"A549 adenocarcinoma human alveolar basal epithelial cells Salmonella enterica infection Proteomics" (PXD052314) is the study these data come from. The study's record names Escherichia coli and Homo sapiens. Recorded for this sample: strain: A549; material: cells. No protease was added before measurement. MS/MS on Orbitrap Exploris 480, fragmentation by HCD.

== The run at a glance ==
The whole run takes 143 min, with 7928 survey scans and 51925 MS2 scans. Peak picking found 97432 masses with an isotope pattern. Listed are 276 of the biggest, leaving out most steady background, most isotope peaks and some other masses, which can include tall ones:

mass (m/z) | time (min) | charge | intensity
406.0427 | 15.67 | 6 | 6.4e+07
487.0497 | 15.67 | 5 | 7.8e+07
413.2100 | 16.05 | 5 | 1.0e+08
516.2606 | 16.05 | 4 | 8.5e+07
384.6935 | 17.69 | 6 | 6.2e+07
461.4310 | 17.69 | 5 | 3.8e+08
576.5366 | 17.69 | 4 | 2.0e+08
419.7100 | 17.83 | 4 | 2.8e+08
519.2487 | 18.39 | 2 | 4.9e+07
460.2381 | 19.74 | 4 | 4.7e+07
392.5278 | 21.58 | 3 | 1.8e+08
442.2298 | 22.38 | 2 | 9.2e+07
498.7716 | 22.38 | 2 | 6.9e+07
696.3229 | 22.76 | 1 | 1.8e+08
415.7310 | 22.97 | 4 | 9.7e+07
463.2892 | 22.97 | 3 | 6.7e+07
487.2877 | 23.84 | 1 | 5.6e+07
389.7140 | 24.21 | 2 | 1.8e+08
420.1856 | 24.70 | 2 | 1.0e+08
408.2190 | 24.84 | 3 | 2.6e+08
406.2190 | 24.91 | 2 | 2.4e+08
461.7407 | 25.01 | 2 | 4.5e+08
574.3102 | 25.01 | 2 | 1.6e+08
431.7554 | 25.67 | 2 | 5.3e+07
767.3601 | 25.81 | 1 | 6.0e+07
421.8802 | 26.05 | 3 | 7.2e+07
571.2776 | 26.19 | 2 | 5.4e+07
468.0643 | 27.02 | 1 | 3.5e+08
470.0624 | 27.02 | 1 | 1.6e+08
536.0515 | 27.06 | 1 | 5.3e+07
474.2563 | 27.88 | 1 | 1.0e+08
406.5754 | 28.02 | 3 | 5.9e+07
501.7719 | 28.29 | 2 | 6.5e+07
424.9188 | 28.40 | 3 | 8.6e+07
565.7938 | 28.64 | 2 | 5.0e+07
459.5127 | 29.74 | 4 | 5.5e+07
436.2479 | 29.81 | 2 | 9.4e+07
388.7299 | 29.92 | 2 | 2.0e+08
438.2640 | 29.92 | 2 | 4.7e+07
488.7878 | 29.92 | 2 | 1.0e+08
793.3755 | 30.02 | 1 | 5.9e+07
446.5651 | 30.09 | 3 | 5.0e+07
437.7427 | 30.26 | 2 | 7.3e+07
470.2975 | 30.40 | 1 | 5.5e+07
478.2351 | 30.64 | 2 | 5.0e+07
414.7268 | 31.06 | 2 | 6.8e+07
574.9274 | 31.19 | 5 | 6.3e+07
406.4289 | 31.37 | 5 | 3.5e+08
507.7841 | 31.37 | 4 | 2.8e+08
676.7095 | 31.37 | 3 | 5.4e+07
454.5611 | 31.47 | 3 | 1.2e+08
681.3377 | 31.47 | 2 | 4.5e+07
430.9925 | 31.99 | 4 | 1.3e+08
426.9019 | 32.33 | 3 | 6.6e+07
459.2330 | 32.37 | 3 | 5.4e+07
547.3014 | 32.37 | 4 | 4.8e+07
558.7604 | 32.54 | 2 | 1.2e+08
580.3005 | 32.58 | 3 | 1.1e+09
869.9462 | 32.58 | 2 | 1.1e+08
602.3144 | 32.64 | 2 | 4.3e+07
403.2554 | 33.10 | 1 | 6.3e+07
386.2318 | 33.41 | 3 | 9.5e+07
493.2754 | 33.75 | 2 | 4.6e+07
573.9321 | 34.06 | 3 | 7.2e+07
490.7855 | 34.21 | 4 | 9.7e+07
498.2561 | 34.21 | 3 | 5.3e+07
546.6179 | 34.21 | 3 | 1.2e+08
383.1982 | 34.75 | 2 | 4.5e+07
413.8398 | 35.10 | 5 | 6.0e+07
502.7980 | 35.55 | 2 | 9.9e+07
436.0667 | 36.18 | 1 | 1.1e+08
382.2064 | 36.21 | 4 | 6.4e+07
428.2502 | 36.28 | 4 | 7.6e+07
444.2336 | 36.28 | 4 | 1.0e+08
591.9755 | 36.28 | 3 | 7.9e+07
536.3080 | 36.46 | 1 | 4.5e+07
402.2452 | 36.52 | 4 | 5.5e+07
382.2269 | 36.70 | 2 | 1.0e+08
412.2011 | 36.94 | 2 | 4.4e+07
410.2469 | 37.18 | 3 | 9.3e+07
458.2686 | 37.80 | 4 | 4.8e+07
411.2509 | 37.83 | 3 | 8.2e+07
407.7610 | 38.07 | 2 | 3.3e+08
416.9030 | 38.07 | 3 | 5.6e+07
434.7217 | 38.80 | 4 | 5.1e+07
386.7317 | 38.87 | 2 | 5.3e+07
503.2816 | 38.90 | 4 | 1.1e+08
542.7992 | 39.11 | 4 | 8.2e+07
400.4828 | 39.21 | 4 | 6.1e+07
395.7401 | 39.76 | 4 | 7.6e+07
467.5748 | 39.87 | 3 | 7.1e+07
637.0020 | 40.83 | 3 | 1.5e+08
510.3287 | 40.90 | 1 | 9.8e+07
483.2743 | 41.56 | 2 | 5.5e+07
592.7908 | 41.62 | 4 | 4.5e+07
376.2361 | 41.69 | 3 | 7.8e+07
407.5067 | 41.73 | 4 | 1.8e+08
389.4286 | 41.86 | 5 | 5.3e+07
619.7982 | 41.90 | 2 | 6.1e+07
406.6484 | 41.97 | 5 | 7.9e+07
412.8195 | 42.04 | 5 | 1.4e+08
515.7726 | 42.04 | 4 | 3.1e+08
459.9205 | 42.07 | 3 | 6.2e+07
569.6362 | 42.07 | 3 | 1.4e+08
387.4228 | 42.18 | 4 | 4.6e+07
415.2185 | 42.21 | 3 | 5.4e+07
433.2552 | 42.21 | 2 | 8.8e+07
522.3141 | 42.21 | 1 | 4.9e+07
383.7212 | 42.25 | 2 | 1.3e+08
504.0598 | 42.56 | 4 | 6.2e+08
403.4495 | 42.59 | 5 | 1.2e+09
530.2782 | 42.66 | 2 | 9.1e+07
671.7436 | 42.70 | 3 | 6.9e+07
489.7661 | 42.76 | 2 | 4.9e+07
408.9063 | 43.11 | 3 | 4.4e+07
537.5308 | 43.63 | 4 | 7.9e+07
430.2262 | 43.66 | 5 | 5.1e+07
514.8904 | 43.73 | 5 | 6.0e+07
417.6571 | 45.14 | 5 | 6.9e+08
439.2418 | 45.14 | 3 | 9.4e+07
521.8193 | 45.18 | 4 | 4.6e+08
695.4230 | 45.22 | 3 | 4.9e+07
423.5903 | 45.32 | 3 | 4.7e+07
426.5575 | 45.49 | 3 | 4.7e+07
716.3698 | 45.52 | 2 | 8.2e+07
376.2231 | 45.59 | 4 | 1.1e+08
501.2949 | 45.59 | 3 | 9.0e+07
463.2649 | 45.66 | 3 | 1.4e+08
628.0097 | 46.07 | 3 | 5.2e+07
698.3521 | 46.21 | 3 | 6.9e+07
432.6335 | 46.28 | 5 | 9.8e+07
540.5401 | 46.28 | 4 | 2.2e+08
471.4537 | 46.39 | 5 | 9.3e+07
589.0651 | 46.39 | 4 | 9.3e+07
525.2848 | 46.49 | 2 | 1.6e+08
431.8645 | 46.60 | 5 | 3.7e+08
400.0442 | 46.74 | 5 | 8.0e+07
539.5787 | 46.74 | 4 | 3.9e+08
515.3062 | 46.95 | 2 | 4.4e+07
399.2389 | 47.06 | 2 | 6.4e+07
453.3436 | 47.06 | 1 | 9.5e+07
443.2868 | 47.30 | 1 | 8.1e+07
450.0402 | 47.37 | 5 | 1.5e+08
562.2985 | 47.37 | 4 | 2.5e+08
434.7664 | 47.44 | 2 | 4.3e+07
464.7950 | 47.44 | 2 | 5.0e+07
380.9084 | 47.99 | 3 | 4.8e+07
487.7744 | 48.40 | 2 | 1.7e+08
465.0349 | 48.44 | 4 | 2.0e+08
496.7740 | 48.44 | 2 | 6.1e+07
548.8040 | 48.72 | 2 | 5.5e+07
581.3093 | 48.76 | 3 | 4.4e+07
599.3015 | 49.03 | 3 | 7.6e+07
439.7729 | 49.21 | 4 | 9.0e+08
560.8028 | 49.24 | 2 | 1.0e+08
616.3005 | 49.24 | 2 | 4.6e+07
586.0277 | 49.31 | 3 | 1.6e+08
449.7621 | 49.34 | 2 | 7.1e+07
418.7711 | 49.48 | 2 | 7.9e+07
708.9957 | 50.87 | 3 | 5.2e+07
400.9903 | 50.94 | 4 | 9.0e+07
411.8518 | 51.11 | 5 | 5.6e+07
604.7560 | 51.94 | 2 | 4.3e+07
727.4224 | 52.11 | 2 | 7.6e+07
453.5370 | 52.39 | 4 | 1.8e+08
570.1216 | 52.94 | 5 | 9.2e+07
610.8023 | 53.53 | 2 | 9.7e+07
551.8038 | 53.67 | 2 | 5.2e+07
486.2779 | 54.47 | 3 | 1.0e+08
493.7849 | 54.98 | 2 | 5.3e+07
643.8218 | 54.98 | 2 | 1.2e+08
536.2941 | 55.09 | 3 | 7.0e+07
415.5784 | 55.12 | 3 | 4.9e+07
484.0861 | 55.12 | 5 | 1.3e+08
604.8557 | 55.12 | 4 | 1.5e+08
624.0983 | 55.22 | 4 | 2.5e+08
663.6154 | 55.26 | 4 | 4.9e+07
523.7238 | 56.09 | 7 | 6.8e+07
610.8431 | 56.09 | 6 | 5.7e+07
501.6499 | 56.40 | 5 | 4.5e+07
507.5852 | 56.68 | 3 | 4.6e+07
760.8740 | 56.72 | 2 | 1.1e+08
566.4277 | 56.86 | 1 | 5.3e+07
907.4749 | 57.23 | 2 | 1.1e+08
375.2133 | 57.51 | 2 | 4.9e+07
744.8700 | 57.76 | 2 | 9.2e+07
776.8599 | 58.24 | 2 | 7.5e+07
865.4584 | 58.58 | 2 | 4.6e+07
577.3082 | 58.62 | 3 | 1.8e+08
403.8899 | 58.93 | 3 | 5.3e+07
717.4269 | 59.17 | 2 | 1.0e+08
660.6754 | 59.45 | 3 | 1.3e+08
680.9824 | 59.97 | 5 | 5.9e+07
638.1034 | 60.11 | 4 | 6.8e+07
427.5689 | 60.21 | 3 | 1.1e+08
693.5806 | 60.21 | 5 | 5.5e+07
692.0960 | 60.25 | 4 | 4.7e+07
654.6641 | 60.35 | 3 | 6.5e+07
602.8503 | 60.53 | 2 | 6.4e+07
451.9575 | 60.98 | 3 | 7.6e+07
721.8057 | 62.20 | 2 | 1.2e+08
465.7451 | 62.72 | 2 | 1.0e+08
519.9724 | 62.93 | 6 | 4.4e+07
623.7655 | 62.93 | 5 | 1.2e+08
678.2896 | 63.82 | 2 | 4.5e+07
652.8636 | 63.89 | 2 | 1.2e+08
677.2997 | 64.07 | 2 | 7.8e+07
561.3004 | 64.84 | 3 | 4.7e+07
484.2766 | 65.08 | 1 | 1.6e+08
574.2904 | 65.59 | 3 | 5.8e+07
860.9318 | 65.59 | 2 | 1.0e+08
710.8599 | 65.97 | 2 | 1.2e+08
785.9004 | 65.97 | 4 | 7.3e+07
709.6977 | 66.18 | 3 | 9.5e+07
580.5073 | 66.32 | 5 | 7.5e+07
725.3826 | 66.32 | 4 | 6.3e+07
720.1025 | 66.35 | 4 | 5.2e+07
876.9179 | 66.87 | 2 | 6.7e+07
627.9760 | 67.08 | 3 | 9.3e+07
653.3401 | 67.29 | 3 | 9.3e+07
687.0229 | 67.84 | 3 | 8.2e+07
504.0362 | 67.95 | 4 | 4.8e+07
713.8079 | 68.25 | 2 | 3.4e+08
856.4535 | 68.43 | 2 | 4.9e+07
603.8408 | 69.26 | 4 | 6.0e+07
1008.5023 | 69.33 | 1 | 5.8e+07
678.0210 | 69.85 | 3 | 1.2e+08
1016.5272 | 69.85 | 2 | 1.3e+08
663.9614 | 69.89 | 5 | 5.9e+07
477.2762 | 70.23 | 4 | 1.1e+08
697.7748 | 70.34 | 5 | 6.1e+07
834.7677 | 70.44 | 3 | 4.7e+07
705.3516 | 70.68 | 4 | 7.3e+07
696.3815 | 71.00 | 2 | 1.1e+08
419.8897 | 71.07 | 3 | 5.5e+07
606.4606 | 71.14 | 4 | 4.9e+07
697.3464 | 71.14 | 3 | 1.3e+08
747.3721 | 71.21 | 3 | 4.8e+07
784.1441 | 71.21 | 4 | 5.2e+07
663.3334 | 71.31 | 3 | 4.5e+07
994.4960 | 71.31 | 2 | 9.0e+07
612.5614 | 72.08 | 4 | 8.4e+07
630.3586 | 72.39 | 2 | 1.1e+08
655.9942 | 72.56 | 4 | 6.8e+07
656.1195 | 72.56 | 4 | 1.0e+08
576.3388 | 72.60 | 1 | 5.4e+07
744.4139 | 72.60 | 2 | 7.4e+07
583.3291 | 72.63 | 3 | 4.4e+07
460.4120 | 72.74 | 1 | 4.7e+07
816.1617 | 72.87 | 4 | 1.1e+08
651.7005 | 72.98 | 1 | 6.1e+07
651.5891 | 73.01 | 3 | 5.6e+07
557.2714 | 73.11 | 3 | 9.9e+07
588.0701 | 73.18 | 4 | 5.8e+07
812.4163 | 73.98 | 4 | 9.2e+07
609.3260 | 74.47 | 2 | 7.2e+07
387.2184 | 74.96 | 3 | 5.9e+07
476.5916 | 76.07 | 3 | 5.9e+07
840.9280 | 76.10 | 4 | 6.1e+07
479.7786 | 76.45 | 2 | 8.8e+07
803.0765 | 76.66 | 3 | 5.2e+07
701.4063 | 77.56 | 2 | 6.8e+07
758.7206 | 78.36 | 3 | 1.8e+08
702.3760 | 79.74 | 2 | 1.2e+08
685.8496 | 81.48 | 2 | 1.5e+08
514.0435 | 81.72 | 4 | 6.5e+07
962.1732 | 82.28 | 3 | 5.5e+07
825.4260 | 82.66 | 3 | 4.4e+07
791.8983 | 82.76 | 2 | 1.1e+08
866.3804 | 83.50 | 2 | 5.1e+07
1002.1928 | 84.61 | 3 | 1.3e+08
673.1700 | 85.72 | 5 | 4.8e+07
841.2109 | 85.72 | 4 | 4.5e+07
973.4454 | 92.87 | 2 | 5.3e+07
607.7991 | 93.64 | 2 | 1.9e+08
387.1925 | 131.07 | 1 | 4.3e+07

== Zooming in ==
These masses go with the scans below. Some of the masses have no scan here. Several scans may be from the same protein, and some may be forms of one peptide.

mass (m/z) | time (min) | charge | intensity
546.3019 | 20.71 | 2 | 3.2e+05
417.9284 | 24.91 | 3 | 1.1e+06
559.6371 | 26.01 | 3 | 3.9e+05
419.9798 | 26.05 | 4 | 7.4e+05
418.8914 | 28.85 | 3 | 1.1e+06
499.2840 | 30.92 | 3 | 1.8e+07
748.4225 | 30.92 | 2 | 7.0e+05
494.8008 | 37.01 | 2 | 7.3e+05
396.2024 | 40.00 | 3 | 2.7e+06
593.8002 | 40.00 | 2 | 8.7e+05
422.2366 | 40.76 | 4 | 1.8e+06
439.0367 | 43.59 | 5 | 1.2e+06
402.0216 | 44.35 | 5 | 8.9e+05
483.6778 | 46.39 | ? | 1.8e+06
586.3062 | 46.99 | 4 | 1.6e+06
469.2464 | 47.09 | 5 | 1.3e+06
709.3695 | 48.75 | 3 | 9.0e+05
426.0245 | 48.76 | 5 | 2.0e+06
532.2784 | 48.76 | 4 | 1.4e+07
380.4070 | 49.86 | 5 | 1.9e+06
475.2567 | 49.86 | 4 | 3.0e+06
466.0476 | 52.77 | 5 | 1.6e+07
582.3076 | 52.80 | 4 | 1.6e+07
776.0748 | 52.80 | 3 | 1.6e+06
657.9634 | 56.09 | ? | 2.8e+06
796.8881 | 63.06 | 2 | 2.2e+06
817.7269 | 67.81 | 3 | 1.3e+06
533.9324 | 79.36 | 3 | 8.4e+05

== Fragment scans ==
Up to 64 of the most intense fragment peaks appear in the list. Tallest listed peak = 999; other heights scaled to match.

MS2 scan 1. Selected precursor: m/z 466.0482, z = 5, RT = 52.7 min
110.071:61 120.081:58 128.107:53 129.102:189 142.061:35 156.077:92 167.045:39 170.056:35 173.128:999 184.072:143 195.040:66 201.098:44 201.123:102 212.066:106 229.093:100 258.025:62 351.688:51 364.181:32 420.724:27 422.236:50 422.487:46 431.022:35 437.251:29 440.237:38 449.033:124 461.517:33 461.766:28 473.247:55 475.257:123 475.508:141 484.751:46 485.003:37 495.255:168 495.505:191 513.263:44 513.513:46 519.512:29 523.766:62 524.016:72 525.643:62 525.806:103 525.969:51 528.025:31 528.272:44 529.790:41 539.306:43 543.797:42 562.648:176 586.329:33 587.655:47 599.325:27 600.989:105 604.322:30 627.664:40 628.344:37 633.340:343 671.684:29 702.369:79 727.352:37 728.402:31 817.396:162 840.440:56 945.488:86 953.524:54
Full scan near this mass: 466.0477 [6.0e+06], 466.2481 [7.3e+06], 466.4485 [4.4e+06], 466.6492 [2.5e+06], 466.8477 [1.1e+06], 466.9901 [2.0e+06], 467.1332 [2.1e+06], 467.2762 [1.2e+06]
What it could be:
- SINNPDMRVQILKDYVRQH (confidence 99%)
Protein: ATP-citrate synthase (ACLY, P53396)
Annotation: a2 173.128 | y15^3 633.340 | y13^3 562.648 | y6 817.396 | y14^3 600.989 | b2 201.123 | NN internal 229.093 | y1 156.077 | y7 945.488 | y5 702.369 | immonium H 110.071 | y7^2 473.247 | y5^2 351.688 | NN-CO internal 201.098 | y4 539.306 | y8^2 529.790 | y3 440.237 | PDMRVQ internal 727.352 | y9^2 586.329

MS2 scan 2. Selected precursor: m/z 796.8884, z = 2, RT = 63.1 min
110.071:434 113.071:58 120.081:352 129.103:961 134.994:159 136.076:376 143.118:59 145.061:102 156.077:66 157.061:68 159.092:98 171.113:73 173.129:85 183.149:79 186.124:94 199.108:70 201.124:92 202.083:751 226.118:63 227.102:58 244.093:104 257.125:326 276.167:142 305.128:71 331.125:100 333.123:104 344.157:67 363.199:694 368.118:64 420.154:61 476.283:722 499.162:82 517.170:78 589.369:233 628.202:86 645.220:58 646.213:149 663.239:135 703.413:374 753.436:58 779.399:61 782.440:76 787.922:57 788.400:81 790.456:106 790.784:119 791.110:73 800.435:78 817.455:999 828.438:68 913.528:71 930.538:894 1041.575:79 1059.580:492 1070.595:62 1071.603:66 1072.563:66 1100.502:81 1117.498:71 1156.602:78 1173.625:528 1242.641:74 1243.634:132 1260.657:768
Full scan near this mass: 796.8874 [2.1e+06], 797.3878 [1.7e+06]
What it could be:
- SGGMSNELNNIISRT (confidence 99%)
Protein: ATP-citrate synthase (ACLY, P53396)
Annotation: y7 817.455 | y8 930.538 | y11 1260.657 | b3 202.083 | y4 476.283 | y3 363.199 | y10 1173.625 | y9 1059.580 | y6 703.413 | y5 589.369 | b7-NH3 646.213 | y2 276.167 | b7 663.239 | y11-NH3 1243.634 | b4 333.123 | NE internal 244.093 | b2 145.061 | SNE internal 331.125 | IS internal 201.124 | IS-CO internal 173.129 | y9-H2O 1041.575 | b6-NH3 517.170 | y10-NH3 1156.602 | y7-NH3 800.435 | y11-H2O 1242.641 | b11 1117.498 | a4 305.128 | b5 420.154

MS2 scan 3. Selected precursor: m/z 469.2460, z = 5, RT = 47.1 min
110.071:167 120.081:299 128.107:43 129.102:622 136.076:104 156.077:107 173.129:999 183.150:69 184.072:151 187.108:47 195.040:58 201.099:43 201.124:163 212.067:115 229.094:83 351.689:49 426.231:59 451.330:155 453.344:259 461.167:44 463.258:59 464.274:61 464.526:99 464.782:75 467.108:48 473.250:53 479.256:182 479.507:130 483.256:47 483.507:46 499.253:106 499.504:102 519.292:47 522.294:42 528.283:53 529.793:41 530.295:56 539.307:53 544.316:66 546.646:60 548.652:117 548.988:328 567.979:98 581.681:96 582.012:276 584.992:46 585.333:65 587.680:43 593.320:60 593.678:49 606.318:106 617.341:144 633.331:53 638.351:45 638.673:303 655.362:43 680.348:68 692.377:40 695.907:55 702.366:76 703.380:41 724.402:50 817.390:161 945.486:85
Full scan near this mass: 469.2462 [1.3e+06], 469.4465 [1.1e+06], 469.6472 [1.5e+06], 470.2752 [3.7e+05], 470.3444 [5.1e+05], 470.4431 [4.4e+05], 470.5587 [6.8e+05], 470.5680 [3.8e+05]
Relative to scan 1, the neutral mass is about 15.99 Da heavier. Shared peaks include that scan's y1, y4, y5, y5^2, y6, y7, y7^2 and y8^2. Moved by the same mass, divided by the ion's charge: scan 1's y13^3 to 567.979, y14^3 to 606.318, y15^3 to 638.673.
What it could be:
- SINNPDM(+15.99)RVQILKDYVRQH (confidence 99%)
Protein: ATP-citrate synthase (ACLY, P53396)
Annotation: a2 173.129 | y15^3 638.673 | immonium H 110.071 | b2 201.124 | y6 817.390 | y1 156.077 | y14^3 606.318 | immonium Y 136.076 | y13^3 567.979 | y7 945.486 | y5 702.366 | y4 539.307 | y7^2 473.250 | y5^2 351.689 | y8^2 529.793

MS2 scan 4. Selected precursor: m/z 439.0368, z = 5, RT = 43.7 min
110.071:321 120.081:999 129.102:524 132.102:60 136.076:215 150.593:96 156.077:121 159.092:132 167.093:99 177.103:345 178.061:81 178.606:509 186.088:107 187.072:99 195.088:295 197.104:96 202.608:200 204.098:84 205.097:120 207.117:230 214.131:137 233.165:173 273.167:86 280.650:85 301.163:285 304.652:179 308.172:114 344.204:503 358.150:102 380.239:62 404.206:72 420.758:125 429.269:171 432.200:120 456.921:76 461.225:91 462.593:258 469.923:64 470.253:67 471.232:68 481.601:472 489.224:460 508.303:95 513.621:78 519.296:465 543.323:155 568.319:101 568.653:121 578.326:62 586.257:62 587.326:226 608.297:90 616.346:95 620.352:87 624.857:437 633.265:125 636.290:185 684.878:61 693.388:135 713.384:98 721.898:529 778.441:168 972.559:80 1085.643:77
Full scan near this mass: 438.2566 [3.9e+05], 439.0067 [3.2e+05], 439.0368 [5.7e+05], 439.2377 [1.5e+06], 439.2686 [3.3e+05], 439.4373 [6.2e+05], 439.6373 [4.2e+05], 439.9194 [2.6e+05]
What it could be:
- GRSMGFIGHYLDQKRLKQG (confidence 99%)
Protein: ATP-citrate synthase (ACLY, P53396)
Annotation: immonium F 120.081 | y12^2 721.898 | y12^3 481.601 | y13^3 519.296 | b5 489.224 | y10^2 624.857 | GF-CO internal 177.103 | immonium H 110.071 | GH internal 195.088 | b3 301.163 | y11^3 462.593 | y15^3 587.326 | immonium Y 136.076 | b6 636.290 | y7^2 429.269 | y13^2 778.441 | y9^2 543.323 | b2 214.131 | y11^2 693.388 | y7-NH3^2 420.758 | y14^3+i 568.653 | b4 432.200 | GF internal 205.097 | IGH internal 308.172 | y2-H2O 186.088 | GHY internal 358.150 | y14^3 568.319 | GH-CO internal 167.093 | y2-NH3 187.072 | y12-NH3^2 713.384 | b2-NH3 197.104 | y10-NH3^2 616.346 | a6 608.297 | a3 273.167 | y2 204.098 | y8 972.559 | y9 1085.643 | a4 404.206 | IGHY internal 471.232 | y11-NH3^2 684.878

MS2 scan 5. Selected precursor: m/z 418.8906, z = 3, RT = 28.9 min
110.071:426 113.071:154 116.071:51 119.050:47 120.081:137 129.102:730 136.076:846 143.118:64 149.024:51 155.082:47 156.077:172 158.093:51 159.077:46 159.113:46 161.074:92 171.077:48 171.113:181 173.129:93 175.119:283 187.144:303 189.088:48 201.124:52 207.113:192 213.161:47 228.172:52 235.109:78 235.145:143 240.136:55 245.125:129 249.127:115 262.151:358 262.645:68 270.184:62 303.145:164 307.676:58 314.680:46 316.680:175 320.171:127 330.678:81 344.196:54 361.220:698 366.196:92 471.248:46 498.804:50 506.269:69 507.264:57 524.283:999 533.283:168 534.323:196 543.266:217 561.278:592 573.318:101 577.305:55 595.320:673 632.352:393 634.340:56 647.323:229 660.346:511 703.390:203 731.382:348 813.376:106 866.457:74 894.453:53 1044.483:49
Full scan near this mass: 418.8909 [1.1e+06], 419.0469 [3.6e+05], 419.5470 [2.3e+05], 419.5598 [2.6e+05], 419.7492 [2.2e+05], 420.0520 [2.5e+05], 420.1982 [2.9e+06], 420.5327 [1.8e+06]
What it could be:
- YRPGSVAYVSR (confidence 99%)
Protein: ATP-citrate synthase (ACLY, P53396)
Annotation: y4 524.283 | immonium Y 136.076 | y3 361.220 | y5 595.320 | b5 561.278 | b6 660.346 | a6 632.352 | y2 262.151 | b7 731.382 | y1 175.119 | b5-H2O 543.266 | a7 703.390 | AY-CO internal 207.113 | VA internal 171.113 | a5 533.283 | b2-NH3 303.145 | y2-NH3 245.125 | b2 320.171 | b7^2 366.196 | b6^2 330.678 | AY internal 235.109 | a8 866.457 | y4-H2O 506.269 | y4^2 262.645 | VA-CO internal 143.118 | y5-H2O 577.305 | y3-NH3 344.196 | b8 894.453 | y1-NH3 158.093 | PG internal 155.082

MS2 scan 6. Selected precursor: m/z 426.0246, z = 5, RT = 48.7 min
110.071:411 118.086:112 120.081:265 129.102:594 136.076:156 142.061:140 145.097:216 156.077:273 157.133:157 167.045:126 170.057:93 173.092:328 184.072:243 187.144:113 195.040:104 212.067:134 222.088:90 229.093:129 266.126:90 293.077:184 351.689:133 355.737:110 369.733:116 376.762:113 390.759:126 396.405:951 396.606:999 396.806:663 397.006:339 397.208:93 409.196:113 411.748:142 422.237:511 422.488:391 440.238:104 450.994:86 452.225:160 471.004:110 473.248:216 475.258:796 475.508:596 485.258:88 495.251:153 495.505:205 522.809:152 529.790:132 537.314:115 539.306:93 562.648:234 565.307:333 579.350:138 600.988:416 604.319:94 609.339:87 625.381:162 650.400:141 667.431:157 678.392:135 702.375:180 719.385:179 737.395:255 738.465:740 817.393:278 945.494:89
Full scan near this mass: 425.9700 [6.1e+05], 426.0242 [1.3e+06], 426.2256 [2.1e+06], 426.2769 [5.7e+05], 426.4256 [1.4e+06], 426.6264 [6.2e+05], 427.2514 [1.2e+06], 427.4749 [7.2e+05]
Against scan 1, this peptide measures about 200.12 Da lighter. The peaks in common include that scan's y5, y5^2, y6, y7, y7^2, y8^2, y13^3 and y14^3.
What it could be:
- NNPDMRVQILKDYVRQH (confidence 99%)
Protein: ATP-citrate synthase (ACLY, P53396)
Annotation: y14^3 600.988 | immonium H 110.071 | y6 817.393 | y1 156.077 | y13^3 562.648 | y7^2 473.248 | y5 702.375 | immonium Y 136.076 | b2-NH3 212.067 | y5^2 351.689 | y8^2 529.790 | b2 229.093 | y6^2 409.196 | y3 440.238 | y4 539.306 | y2-H2O 266.126 | y7 945.494

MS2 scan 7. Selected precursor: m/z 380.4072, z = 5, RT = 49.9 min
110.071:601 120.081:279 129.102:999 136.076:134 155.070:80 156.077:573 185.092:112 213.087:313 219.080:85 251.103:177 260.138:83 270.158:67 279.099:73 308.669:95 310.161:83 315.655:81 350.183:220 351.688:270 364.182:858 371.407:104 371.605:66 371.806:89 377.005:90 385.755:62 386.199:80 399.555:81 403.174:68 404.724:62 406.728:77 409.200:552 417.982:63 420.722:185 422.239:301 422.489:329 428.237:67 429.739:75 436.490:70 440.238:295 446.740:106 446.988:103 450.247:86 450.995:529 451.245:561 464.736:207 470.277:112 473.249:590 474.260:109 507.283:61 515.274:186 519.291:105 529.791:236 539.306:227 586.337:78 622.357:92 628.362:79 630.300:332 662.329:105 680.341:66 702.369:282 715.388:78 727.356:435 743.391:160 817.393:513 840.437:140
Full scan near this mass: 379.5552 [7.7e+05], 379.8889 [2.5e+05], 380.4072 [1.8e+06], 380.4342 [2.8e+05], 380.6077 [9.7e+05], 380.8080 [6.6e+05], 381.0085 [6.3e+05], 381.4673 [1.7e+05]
Against scan 6, the neutral mass is about 228.09 Da lighter. The peaks in common include that scan's y3, y4, y5, y5^2, y6, y6^2, y7^2 and y8^2.
What it could be:
- PDMRVQILKDYVRQH (confidence 99%)
Protein: ATP-citrate synthase (ACLY, P53396)
Annotation: b6^2 364.182 | immonium H 110.071 | y7^2 473.249 | y1 156.077 | y6^2 409.200 | y6 817.393 | b6 727.356 | b2 213.087 | y3 440.238 | y5 702.369 | y5^2 351.688 | y8^2 529.791 | y4 539.306 | y7-NH3^2 464.736 | MRVQ internal 515.274 | b7^2 420.722 | DY-CO internal 251.103 | b7 840.437 | immonium Y 136.076 | a2 185.092 | p-NH3^5 377.005 | b10^3 399.555 | y9^2 586.337 | DY internal 279.099 | DMR internal 403.174 | y4^2 270.158

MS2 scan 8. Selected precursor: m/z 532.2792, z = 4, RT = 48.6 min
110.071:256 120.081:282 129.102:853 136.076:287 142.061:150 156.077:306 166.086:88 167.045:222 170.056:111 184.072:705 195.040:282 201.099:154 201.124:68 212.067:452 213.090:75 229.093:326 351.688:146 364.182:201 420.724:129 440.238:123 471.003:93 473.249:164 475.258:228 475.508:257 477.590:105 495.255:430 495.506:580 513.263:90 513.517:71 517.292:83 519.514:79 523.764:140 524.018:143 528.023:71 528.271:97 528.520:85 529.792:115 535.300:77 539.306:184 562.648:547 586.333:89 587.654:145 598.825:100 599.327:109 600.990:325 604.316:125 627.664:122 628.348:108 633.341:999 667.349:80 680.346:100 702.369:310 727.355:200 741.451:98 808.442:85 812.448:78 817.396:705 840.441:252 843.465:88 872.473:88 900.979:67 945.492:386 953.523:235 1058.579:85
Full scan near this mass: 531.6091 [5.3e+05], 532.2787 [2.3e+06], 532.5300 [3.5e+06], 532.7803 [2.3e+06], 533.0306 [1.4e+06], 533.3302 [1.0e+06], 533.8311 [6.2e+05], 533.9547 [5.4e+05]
The same neutral mass as scan 6, at another charge and at about the same time. Shared peaks include scan 6's y5, y5^2, y6, y7, y7^2, y8^2, y13^3 and y14^3.
What it could be:
- NNPDMRVQILKDYVRQH (confidence 99%)
Protein: ATP-citrate synthase (ACLY, P53396)
Annotation: y15^3 633.341 | y6 817.396 | y13^3 562.648 | b2-NH3 212.067 | y7 945.492 | b2 229.093 | y14^3 600.990 | y5 702.369 | y1 156.077 | immonium Y 136.076 | y15^4+i 475.508 | immonium H 110.071 | y15^4 475.258 | PDMRVQ internal 727.355 | y4 539.306 | y7^2 473.249 | a2 201.099 | y5^2 351.688 | y3 440.238 | y8^2 529.792 | p-NH3^4+i 528.271 | y9^2 586.333 | y13^2 843.465 | y8 1058.579 | p-NH3^4+2i 528.520 | p-NH3^4 528.023 | y14^2 900.979

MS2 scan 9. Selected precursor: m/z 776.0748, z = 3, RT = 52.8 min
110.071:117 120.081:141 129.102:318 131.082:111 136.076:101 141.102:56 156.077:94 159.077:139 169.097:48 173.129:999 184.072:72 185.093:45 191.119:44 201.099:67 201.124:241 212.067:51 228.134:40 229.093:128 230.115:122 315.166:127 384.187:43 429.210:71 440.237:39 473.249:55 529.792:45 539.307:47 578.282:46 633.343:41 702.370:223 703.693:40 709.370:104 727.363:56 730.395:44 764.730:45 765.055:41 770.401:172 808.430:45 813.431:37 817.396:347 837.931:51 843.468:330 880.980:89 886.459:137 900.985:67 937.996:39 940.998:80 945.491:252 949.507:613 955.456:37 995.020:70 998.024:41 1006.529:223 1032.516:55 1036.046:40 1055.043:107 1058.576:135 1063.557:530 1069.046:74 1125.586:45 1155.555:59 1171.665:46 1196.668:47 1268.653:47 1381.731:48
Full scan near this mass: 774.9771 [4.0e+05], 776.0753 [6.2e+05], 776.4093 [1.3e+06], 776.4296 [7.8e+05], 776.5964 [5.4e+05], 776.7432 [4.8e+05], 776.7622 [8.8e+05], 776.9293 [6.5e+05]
The same neutral mass as scan 1, in a different charge state and at about the same time. Recurring here: that scan's y1, y3, y4, y5, y6, y7, y7^2 and y8^2.
What it could be:
- SINNPDMRVQILKDYVRQH (confidence 99%)
Protein: ATP-citrate synthase (ACLY, P53396)
Annotation: a2 173.129 | y15^2 949.507 | y17^2 1063.557 | y6 817.396 | y13^2 843.468 | y7 945.491 | b2 201.124 | y16^2 1006.529 | y5 702.370 | p-NH3^3 770.401 | y8 1058.576 | NN internal 229.093 | b3 315.166 | immonium H 110.071 | y17-NH3^2 1055.043 | y17^3 709.370 | immonium Y 136.076 | y1 156.077 | y15-NH3^2 940.998 | b4 429.210 | NN-CO internal 201.099 | y14^2 900.985 | b10 1155.555 | y7^2 473.249 | b12 1381.731 | y4 539.307 | b11 1268.653 | y9 1171.665 | b10^2 578.282 | y8^2 529.792 | y16-NH3^2 998.024 | IN internal 228.134 | y3 440.237

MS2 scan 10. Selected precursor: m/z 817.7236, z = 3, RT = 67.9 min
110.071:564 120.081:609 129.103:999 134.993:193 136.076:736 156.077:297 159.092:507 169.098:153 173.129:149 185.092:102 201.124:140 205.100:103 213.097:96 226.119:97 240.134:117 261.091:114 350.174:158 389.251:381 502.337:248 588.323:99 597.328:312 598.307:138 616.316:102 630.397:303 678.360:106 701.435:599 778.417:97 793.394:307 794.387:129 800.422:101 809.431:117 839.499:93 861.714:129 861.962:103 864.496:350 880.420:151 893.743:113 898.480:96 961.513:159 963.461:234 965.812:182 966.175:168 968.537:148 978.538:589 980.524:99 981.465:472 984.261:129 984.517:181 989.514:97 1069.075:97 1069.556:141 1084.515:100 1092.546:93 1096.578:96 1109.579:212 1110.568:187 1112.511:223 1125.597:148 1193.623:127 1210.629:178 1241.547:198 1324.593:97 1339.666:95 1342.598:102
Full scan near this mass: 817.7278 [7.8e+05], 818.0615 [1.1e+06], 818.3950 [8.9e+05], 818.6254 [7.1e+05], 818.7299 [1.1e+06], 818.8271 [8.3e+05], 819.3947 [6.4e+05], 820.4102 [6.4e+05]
What it could be:
- SLRSAYDSTMETMNYAQIRTI (confidence 99%)
Protein: ATP-citrate synthase (ACLY, P53396)
Annotation: immonium Y 136.076 | y6 701.435 | y8 978.538 | b9 981.465 | y3 389.251 | y7 864.496 | b7 793.394 | y5 630.397 | y4 502.337 | b9-H2O 963.461 | b10 1112.511 | y9 1109.579 | b11 1241.547 | y10 1210.629 | y8-NH3 961.513 | b8 880.420 | a2 173.129 | b2 201.124 | ME internal 261.091 | b6 678.360 | b12 1342.598 | a10 1084.515 | b12-H2O 1324.593 | y11 1339.666 | y9-NH3 1092.546

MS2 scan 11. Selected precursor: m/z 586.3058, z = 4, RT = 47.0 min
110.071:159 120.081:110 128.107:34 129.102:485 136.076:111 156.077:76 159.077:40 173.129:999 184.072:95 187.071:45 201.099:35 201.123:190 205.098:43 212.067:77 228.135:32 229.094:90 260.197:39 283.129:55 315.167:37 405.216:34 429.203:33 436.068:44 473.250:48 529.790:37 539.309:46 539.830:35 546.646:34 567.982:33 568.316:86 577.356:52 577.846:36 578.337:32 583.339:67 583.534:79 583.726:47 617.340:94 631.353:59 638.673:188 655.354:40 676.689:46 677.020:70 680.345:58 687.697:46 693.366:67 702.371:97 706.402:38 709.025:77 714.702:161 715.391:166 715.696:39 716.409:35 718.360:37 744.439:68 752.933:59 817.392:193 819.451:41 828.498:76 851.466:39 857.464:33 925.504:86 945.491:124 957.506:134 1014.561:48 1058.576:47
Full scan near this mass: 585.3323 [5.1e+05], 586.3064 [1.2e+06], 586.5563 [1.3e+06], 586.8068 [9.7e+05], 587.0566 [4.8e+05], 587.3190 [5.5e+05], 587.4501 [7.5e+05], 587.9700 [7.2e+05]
The same neutral mass as scan 3, at another charge and at about the same time. Recurring here: scan 3's y4, y5, y6, y7, y7^2, y8^2, y13^3 and y15^3.
What it could be:
- SINNPDM(+15.99)RVQILKDYVRQH (confidence 99%)
Protein: ATP-citrate synthase (ACLY, P53396)
Annotation: a2 173.129 | y6 817.392 | b2 201.123 | y15^3 638.673 | y17^3 714.702 | immonium H 110.071 | y15^2 957.506 | y7 945.491 | immonium Y 136.076 | y5 702.371 | NN internal 229.094 | y15-CH4SO^2 925.504 | y1 156.077 | y16^3+i 677.020 | y7^2 473.250 | y8 1058.576 | y4 539.309 | y16^3 676.689 | y13^2 851.466 | b3 315.167 | y8^2 529.790 | NN-CO internal 201.099 | y13^3 567.982 | IN internal 228.135

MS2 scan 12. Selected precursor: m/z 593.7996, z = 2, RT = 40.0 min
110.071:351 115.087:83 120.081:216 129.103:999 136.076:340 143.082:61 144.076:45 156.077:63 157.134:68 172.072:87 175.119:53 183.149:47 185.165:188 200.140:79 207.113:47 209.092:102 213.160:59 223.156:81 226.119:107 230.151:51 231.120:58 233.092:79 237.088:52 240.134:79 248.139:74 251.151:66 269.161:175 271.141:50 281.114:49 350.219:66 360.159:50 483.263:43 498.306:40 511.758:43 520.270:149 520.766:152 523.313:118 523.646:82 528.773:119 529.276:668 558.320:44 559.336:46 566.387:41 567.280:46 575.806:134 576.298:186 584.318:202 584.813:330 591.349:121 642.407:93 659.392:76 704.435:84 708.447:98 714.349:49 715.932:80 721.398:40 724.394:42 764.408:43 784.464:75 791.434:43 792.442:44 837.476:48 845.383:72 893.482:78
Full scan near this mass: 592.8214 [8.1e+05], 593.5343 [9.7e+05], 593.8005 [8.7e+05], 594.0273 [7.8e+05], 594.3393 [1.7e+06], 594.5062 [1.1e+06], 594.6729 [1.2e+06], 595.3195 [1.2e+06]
What it could be:
- AAAKMFSKAFD (confidence 90%)
Protein: ATP-citrate synthase (ACLY, P53396)
Annotation: immonium F 120.081 | a2 115.087 | y7 845.383 | b2 143.082 | y2 281.114 | y6 714.349 | y5 567.280

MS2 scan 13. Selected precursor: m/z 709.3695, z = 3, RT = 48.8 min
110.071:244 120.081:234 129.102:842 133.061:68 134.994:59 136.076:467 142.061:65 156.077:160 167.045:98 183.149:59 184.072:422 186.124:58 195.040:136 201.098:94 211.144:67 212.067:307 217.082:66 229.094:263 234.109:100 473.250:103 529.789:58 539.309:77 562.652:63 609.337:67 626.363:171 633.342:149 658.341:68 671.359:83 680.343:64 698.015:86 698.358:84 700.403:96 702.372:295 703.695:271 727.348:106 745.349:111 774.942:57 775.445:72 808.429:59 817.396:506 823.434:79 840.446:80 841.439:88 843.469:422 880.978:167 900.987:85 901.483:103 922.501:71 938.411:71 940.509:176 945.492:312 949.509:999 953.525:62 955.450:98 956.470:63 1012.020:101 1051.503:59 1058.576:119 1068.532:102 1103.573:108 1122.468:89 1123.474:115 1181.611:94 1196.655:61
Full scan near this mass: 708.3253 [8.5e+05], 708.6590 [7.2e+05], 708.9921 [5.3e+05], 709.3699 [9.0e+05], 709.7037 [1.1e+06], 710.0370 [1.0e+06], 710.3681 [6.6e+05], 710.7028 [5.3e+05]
Same neutral mass as scan 6, at another charge and at about the same time. Recurring here: scan 6's b2, y1, y4, y5, y6, y7, y7^2 and y8^2.
What it could be:
- NNPDMRVQILKDYVRQH (confidence 99%)
Protein: ATP-citrate synthase (ACLY, P53396)
Annotation: y15^2 949.509 | y6 817.396 | immonium Y 136.076 | y13^2 843.469 | y7 945.492 | b2-NH3 212.067 | y5 702.372 | p-NH3^3 703.695 | b2 229.094 | immonium H 110.071 | y15-H2O^2 940.509 | y1 156.077 | y15^3 633.342 | y8 1058.576 | y7^2 473.250 | y14^2+i 901.483 | b9 1068.532 | b8 955.450 | b10 1181.611 | a2 201.098 | y14^2 900.987 | y16^3 671.359 | y4 539.309 | b8-NH3 938.411 | b9-NH3 1051.503 | y8^2 529.789

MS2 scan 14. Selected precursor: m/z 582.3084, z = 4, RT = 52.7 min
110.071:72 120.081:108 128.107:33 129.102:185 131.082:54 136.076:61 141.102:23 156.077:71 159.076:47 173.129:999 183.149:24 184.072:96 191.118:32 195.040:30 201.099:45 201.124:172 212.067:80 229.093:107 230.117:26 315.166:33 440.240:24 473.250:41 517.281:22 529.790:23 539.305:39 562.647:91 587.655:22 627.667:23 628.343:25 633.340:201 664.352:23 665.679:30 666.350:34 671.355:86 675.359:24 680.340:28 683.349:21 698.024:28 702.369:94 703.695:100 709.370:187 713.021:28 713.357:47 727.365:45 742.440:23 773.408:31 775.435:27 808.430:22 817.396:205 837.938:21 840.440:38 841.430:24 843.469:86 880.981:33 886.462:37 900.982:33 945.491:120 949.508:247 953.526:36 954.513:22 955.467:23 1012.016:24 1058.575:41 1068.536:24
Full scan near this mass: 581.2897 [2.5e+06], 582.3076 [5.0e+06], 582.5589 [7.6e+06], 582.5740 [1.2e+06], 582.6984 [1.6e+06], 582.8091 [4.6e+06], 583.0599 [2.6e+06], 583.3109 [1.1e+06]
The same neutral mass as scan 1, in a different charge state and at about the same time. Shared peaks include that scan's y4, y5, y6, y7, y7^2, y8^2, y13^3 and y15^3.
What it could be:
- SINNPDMRVQILKDYVRQH (confidence 99%)
Protein: ATP-citrate synthase (ACLY, P53396)
Annotation: a2 173.129 | y15^2 949.508 | y6 817.396 | y15^3 633.340 | y17^3 709.370 | b2 201.124 | y7 945.491 | NN internal 229.093 | y5 702.369 | y13^3 562.647 | y16^3 671.355 | y13^2 843.469 | immonium H 110.071 | y1 156.077 | immonium Y 136.076 | NN-CO internal 201.099 | y7^2 473.250 | y8 1058.575 | y4 539.305 | y14^2 900.982 | b3 315.166 | y3 440.240 | y8^2 529.790

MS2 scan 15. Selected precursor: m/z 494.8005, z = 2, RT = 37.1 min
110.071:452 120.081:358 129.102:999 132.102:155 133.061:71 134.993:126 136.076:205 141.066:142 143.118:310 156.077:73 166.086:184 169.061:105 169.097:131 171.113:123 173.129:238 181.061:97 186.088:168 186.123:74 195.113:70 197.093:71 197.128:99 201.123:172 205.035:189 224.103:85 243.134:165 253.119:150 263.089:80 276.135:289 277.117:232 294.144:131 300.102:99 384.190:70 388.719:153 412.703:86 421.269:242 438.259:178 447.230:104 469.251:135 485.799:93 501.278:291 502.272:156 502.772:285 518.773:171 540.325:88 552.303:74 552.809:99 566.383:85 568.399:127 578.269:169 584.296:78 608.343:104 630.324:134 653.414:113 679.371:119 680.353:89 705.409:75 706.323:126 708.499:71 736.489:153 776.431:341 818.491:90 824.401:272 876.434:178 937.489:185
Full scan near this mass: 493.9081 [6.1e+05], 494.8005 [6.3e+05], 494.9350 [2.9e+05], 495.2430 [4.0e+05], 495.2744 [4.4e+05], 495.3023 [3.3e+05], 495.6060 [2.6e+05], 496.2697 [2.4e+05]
What it could be:
- GLIRKPASF (confidence 99%)
Protein: ATP-citrate synthase (ACLY, P53396)
Annotation: immonium F 120.081 | a2 143.118 | y1 166.086 | b7 736.489 | y2 253.119 | b5 568.399 | b2 171.113 | p-H2O^2 485.799 | y7 818.491 | y6 705.409

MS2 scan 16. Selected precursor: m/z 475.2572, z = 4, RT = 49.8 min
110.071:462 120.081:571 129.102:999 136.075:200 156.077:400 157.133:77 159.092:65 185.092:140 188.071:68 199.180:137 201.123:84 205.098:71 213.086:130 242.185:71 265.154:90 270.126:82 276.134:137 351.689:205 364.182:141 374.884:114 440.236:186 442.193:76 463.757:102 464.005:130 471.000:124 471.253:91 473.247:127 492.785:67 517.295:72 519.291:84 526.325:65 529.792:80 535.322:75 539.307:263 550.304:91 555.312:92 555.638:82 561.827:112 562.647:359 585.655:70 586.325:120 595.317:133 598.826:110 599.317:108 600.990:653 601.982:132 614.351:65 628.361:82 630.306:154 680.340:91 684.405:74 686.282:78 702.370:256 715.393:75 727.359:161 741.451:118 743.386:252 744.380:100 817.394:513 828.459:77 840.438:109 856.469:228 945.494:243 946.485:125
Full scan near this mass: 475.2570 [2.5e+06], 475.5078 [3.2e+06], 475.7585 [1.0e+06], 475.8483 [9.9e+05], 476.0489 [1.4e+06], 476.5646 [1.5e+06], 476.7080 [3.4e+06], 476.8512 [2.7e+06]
Same neutral mass as scan 7, at another charge and at about the same time. Shared peaks include that scan's y3, y4, y5, y5^2, y6, y7^2, y8^2 and y9^2.
What it could be:
- PDMRVQILKDYVRQH (confidence 99%)
Protein: ATP-citrate synthase (ACLY, P53396)
Annotation: y14^3 600.990 | y6 817.394 | immonium H 110.071 | y1 156.077 | y13^3 562.647 | y4 539.307 | y5 702.370 | y7 945.494 | y5^2 351.689 | immonium Y 136.075 | y3 440.236 | b6 727.359 | b6^2 364.182 | a2 185.092 | b2 213.086 | y7^2 473.247 | p-NH3^4 471.000 | y9^2 586.325 | b10^2 598.826 | b7 840.438 | p-NH3^4+i 471.253 | y8^2 529.792 | LK internal 242.185

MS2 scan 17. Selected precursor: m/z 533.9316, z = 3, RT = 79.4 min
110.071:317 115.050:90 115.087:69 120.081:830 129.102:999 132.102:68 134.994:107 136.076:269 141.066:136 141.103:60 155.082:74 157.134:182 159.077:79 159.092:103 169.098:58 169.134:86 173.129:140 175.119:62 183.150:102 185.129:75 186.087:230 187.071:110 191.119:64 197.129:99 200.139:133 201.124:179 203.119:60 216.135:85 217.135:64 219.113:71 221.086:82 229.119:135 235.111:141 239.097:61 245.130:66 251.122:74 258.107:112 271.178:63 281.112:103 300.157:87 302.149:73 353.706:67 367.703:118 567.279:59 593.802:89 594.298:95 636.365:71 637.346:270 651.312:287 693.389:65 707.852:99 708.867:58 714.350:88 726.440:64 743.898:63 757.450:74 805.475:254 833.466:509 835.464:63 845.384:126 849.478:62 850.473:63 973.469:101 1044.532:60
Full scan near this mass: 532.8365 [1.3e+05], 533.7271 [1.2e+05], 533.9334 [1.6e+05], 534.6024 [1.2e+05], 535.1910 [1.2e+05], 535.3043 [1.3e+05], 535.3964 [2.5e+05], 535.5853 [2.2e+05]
Against scan 12, the neutral mass is about 413.19 Da heavier. Recurring here: scan 12's y2, y5, y6 and y7.
What it could be:
- GGALDAAAKMFSKAFD (confidence 99%)
Protein: ATP-citrate synthase (ACLY, P53396)
Annotation: immonium F 120.081 | y12^2 651.312 | b3 186.087 | y7 845.384 | DAA internal 258.107 | y2 281.112 | y8 973.469 | y13^2 707.852 | y11^2+i 594.298 | b2 115.050 | y11^2 593.802 | y6 714.350 | ALD internal 300.157 | AAK internal 271.178 | y9 1044.532 | y5 567.279

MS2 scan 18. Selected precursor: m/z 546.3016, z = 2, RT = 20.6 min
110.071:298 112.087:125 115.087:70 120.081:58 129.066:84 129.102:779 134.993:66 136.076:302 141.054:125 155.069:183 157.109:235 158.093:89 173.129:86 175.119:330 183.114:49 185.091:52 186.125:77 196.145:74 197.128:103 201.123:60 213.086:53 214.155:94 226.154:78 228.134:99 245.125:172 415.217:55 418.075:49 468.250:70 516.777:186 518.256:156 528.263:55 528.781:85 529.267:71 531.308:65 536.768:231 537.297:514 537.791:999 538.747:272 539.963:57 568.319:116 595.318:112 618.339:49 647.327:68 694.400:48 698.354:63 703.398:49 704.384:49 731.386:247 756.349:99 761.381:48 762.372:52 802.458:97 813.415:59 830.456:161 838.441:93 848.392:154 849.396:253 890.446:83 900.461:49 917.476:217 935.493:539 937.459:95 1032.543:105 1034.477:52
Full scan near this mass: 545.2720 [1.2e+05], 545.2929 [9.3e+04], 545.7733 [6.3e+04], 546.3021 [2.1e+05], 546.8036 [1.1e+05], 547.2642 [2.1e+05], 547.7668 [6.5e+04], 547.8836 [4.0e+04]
Compared with scan 5, this peptide measures about 163.06 Da lighter. Recurring here: scan 5's y1 and y5. Shifted by that mass: scan 5's b7 to 568.319 (b6 here), b8 to 731.386 (b7 here).
What it could be:
- RPGSVAYVSR (confidence 99%)
Protein: ATP-citrate synthase (ACLY, P53396)
Annotation: p-NH3^2 537.791 | y9 935.493 | p-H2O^2 537.297 | y1 175.119 | immonium Y 136.076 | b7 731.386 | y1-H2O 157.109 | b9 917.476 | y2-NH3 245.125 | b8 830.456 | immonium R-NH3 112.087 | b6 568.319 | y5 595.318 | a8 802.458 | y8 838.441 | y1-NH3 158.093 | y9^2 468.250 | b8-NH3 813.415 | b9-NH3 900.461

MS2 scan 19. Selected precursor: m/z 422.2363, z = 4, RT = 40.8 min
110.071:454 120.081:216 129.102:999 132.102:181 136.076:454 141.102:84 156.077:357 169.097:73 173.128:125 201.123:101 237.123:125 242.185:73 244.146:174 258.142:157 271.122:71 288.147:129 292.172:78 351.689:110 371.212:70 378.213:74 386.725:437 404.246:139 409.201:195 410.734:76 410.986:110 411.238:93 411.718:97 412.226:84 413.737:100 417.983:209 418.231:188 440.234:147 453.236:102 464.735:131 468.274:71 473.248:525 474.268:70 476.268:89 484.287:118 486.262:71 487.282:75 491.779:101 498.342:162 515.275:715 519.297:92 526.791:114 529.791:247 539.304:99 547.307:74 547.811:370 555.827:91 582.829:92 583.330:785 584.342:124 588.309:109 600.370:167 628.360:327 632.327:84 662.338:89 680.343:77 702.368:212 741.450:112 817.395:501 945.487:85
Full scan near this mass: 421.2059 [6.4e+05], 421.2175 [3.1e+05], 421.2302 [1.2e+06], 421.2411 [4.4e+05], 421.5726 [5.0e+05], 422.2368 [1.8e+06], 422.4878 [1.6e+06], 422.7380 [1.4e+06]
Relative to scan 7, this peptide measures about 212.08 Da lighter. Recurring here: scan 7's y3, y4, y5, y5^2, y6, y6^2, y7^2 and y8^2. Moved by the same mass, divided by the ion's charge: that scan's b6 to 515.275 (b4 here), b6^2 to 258.142 (b4^2 here), b7 to 628.360 (b5 here).
What it could be:
- MRVQILKDYVRQH (confidence 99%)
Protein: ATP-citrate synthase (ACLY, P53396)
Annotation: b4 515.275 | y7^2 473.248 | y6 817.395 | immonium H 110.071 | immonium Y 136.076 | y1 156.077 | b5 628.360 | y8^2 529.791 | y5 702.368 | p-NH3^4 417.983 | y6^2 409.201 | p-NH3^4+i 418.231 | b4^2 258.142 | y3 440.234 | y7-NH3^2 464.735 | b2 288.147 | b6 741.450 | y5^2 351.689 | y4 539.304 | y7 945.487 | a4 487.282 | LK internal 242.185 | b2-NH3 271.122 | b11^3 468.274

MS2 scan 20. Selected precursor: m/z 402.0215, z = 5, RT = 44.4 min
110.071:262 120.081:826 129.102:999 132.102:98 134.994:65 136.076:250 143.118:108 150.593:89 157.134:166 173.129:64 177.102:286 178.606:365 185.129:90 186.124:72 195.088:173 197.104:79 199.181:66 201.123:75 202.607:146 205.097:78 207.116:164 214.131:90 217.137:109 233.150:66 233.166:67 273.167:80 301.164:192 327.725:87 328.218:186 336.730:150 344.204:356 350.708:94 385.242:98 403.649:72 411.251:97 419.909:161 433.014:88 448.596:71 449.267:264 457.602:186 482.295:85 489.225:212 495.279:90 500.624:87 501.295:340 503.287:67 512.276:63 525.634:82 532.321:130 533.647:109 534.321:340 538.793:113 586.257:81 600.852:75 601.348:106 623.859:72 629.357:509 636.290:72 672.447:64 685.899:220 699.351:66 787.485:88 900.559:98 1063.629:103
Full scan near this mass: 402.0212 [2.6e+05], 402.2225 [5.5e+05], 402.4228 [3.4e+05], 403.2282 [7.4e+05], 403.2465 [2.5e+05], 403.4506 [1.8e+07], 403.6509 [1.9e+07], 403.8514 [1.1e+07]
Against scan 4, the neutral mass is about 185.08 Da lighter. The peaks in common include that scan's b2, b3, b5 and b6. Moved by the same mass, divided by the ion's charge: that scan's y7^2 to 336.730 (y5^2 here), y8 to 787.485 (y6 here), y9 to 900.559 (y7 here), y10^2 to 532.321 (y8^2 here), y11^2 to 600.852 (y9^2 here).
What it could be:
- GRSMGFIGHYLDQKRLK (confidence 99%)
Protein: ATP-citrate synthase (ACLY, P53396)
Annotation: y1-H2O 129.102 | immonium F 120.081 | y10^2 629.357 | GF-CO internal 177.102 | immonium H 110.071 | immonium Y 136.076 | y11^2 685.899 | b5 489.225 | b3 301.164 | y11^3 457.602 | y5-NH3^2 328.218 | GH internal 195.088 | y10^3 419.909 | y5^2 336.730 | y8^2 532.321 | y9^2+i 601.348 | y8 1063.629 | y7 900.559 | y6-H2O^2 385.242 | b2 214.131 | y6 787.485 | y13^3 525.634 | a3 273.167 | b2-NH3 197.104 | GF internal 205.097 | y9^2 600.852 | b6 636.290 | y5 672.447

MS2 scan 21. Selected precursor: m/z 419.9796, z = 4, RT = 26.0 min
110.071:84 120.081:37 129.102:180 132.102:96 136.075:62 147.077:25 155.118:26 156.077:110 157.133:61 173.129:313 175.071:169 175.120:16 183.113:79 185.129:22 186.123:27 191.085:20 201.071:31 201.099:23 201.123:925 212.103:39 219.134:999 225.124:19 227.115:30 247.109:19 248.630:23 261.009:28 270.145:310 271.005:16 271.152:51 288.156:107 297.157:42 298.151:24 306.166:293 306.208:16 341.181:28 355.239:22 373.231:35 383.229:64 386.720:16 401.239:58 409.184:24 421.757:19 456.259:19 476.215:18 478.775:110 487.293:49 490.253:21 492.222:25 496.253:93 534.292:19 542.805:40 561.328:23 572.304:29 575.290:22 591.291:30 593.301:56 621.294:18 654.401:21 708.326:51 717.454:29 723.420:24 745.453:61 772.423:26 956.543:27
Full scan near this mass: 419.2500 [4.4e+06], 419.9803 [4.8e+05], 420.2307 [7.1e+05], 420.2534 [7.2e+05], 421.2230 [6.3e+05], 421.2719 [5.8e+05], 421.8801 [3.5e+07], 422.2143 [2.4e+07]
What it could be:
- ALGHRPIPNQPPTAAH (confidence 99%)
Protein: ATP-citrate synthase (ACLY, P53396)
Annotation: y1 156.077 | b9^2 478.775 | y5 496.253 | immonium H 110.071 | a2 157.133 | b7 745.453 | y6 593.301 | y6^2 297.157 | b10^2 542.805 | b7^2 373.231 | y2 227.115 | a7 717.454 | b9 956.543 | y3 298.151 | y5^2 248.630 | y6-H2O 575.290 | b2 185.129 | b8^2 421.757 | b10-NH3^2 534.292

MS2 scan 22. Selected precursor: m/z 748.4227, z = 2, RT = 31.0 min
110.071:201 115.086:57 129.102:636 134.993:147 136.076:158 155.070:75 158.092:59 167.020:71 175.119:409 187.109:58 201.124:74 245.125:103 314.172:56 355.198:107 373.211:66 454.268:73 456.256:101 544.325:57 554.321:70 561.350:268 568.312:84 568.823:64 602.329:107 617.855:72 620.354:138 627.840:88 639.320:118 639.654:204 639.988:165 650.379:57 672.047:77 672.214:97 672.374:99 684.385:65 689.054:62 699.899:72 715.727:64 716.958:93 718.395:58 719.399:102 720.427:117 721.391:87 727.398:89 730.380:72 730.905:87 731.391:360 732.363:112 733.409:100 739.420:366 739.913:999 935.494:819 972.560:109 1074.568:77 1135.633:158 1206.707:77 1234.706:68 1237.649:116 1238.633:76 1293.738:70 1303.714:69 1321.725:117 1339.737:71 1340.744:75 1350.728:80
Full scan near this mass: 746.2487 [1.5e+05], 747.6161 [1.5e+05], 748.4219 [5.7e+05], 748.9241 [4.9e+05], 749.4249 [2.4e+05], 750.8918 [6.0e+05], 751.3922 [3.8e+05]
Relative to scan 5, the neutral mass is about 241.18 Da heavier. Shared peaks include scan 5's y1. Moved by the same mass: that scan's b2 to 561.350 (b4 here), b7 to 972.560 (b9 here), b8 to 1135.633 (b10 here).
What it could be:
- KLYRPGSVAYVSR (confidence 99%)
Protein: ATP-citrate synthase (ACLY, P53396)
Annotation: p-NH3^2 739.913 | y9 935.494 | y1 175.119 | p-H2O^2 739.420 | b4 561.350 | immonium Y 136.076 | b10 1135.633 | b12 1321.725 | y11-NH3 1237.649 | b9 972.560 | y2-NH3 245.125 | y11^2 627.840 | b10^2 568.312 | y12-NH3 1350.728 | a11 1206.707 | y10-NH3 1074.568 | b11^2 617.855 | a12 1293.738 | b12-H2O 1303.714 | b11 1234.706 | y12^2 684.385 | y1-NH3 158.092 | SV internal 187.109 | b4-NH3 544.325

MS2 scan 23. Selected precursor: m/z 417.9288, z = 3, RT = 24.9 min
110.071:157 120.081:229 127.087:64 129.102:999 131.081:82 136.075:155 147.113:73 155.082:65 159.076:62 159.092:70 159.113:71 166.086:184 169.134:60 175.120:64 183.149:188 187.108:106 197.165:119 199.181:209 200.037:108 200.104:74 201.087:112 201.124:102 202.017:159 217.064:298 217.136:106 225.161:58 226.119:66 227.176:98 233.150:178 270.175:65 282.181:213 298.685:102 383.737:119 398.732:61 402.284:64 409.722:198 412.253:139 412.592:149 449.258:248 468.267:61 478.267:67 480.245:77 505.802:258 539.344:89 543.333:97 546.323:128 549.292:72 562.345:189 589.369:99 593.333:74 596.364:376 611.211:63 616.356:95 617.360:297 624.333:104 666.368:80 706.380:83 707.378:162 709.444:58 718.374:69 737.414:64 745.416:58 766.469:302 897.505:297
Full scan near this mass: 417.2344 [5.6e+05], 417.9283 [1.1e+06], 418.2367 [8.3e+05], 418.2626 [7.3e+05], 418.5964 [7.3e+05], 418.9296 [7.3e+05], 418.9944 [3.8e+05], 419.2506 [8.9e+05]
What it could be:
- KLIMGIGHRVK (confidence 99%)
Protein: ATP-citrate synthase (ACLY, P53396)
Annotation: y1-H2O 129.102 | y5 596.364 | y7 766.469 | y8 897.505 | y9^2 505.802 | y8^2 449.258 | y10^2 562.345 | immonium H 110.071 | p-NH3^3 412.253 | y7^2 383.737 | y5^2 298.685 | b5 543.333 | y4 539.344 | y1 147.113 | y4^2 270.175 | y3 402.284 | b3-H2O^2 169.134 | y6 709.444 | b2-NH3 225.161

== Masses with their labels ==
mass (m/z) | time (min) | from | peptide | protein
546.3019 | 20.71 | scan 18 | RPGSVAYVSR | ACLY
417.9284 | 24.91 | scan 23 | KLIMGIGHRVK | ACLY
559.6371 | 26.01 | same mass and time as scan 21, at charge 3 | ALGHRPIPNQPPTAAH | ACLY
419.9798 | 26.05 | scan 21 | ALGHRPIPNQPPTAAH | ACLY
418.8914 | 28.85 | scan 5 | YRPGSVAYVSR | ACLY
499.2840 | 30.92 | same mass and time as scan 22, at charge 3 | KLYRPGSVAYVSR | ACLY
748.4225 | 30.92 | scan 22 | KLYRPGSVAYVSR | ACLY
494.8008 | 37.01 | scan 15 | GLIRKPASF | ACLY
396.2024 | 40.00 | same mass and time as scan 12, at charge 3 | AAAKMFSKAFD | ACLY
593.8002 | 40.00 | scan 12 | AAAKMFSKAFD | ACLY
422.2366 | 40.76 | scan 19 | MRVQILKDYVRQH | ACLY
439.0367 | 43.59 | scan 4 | GRSMGFIGHYLDQKRLKQG | ACLY
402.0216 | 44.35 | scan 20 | GRSMGFIGHYLDQKRLK | ACLY
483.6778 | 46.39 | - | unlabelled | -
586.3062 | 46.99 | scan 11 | SINNPDM(+15.99)RVQILKDYVRQH | ACLY
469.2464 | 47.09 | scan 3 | SINNPDM(+15.99)RVQILKDYVRQH | ACLY
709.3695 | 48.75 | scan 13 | NNPDMRVQILKDYVRQH | ACLY
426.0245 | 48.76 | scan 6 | NNPDMRVQILKDYVRQH | ACLY
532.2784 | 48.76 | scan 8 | NNPDMRVQILKDYVRQH | ACLY
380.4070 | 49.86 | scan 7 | PDMRVQILKDYVRQH | ACLY
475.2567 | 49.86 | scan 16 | PDMRVQILKDYVRQH | ACLY
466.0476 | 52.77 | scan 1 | SINNPDMRVQILKDYVRQH | ACLY
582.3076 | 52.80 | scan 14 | SINNPDMRVQILKDYVRQH | ACLY
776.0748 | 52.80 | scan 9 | SINNPDMRVQILKDYVRQH | ACLY
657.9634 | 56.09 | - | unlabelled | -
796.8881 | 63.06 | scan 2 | SGGMSNELNNIISRT | ACLY
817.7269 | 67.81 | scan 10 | SLRSAYDSTMETMNYAQIRTI | ACLY
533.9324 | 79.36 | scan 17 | GGALDAAAKMFSKAFD | ACLY

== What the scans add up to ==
- Scans 1, 2, 3, 4, 5, 6, 7, 8, 9, 10, 11, 12, 13, 14, 15, 16, 17, 18, 19, 20, 21, 22 and 23: 16 peptides of ATP-citrate synthase (ACLY, P53396). These scans cover residues 418-433, 574-594, 650-677, 832-840, 936-951, 968-997 and 1064-1082 of its 1101 residues.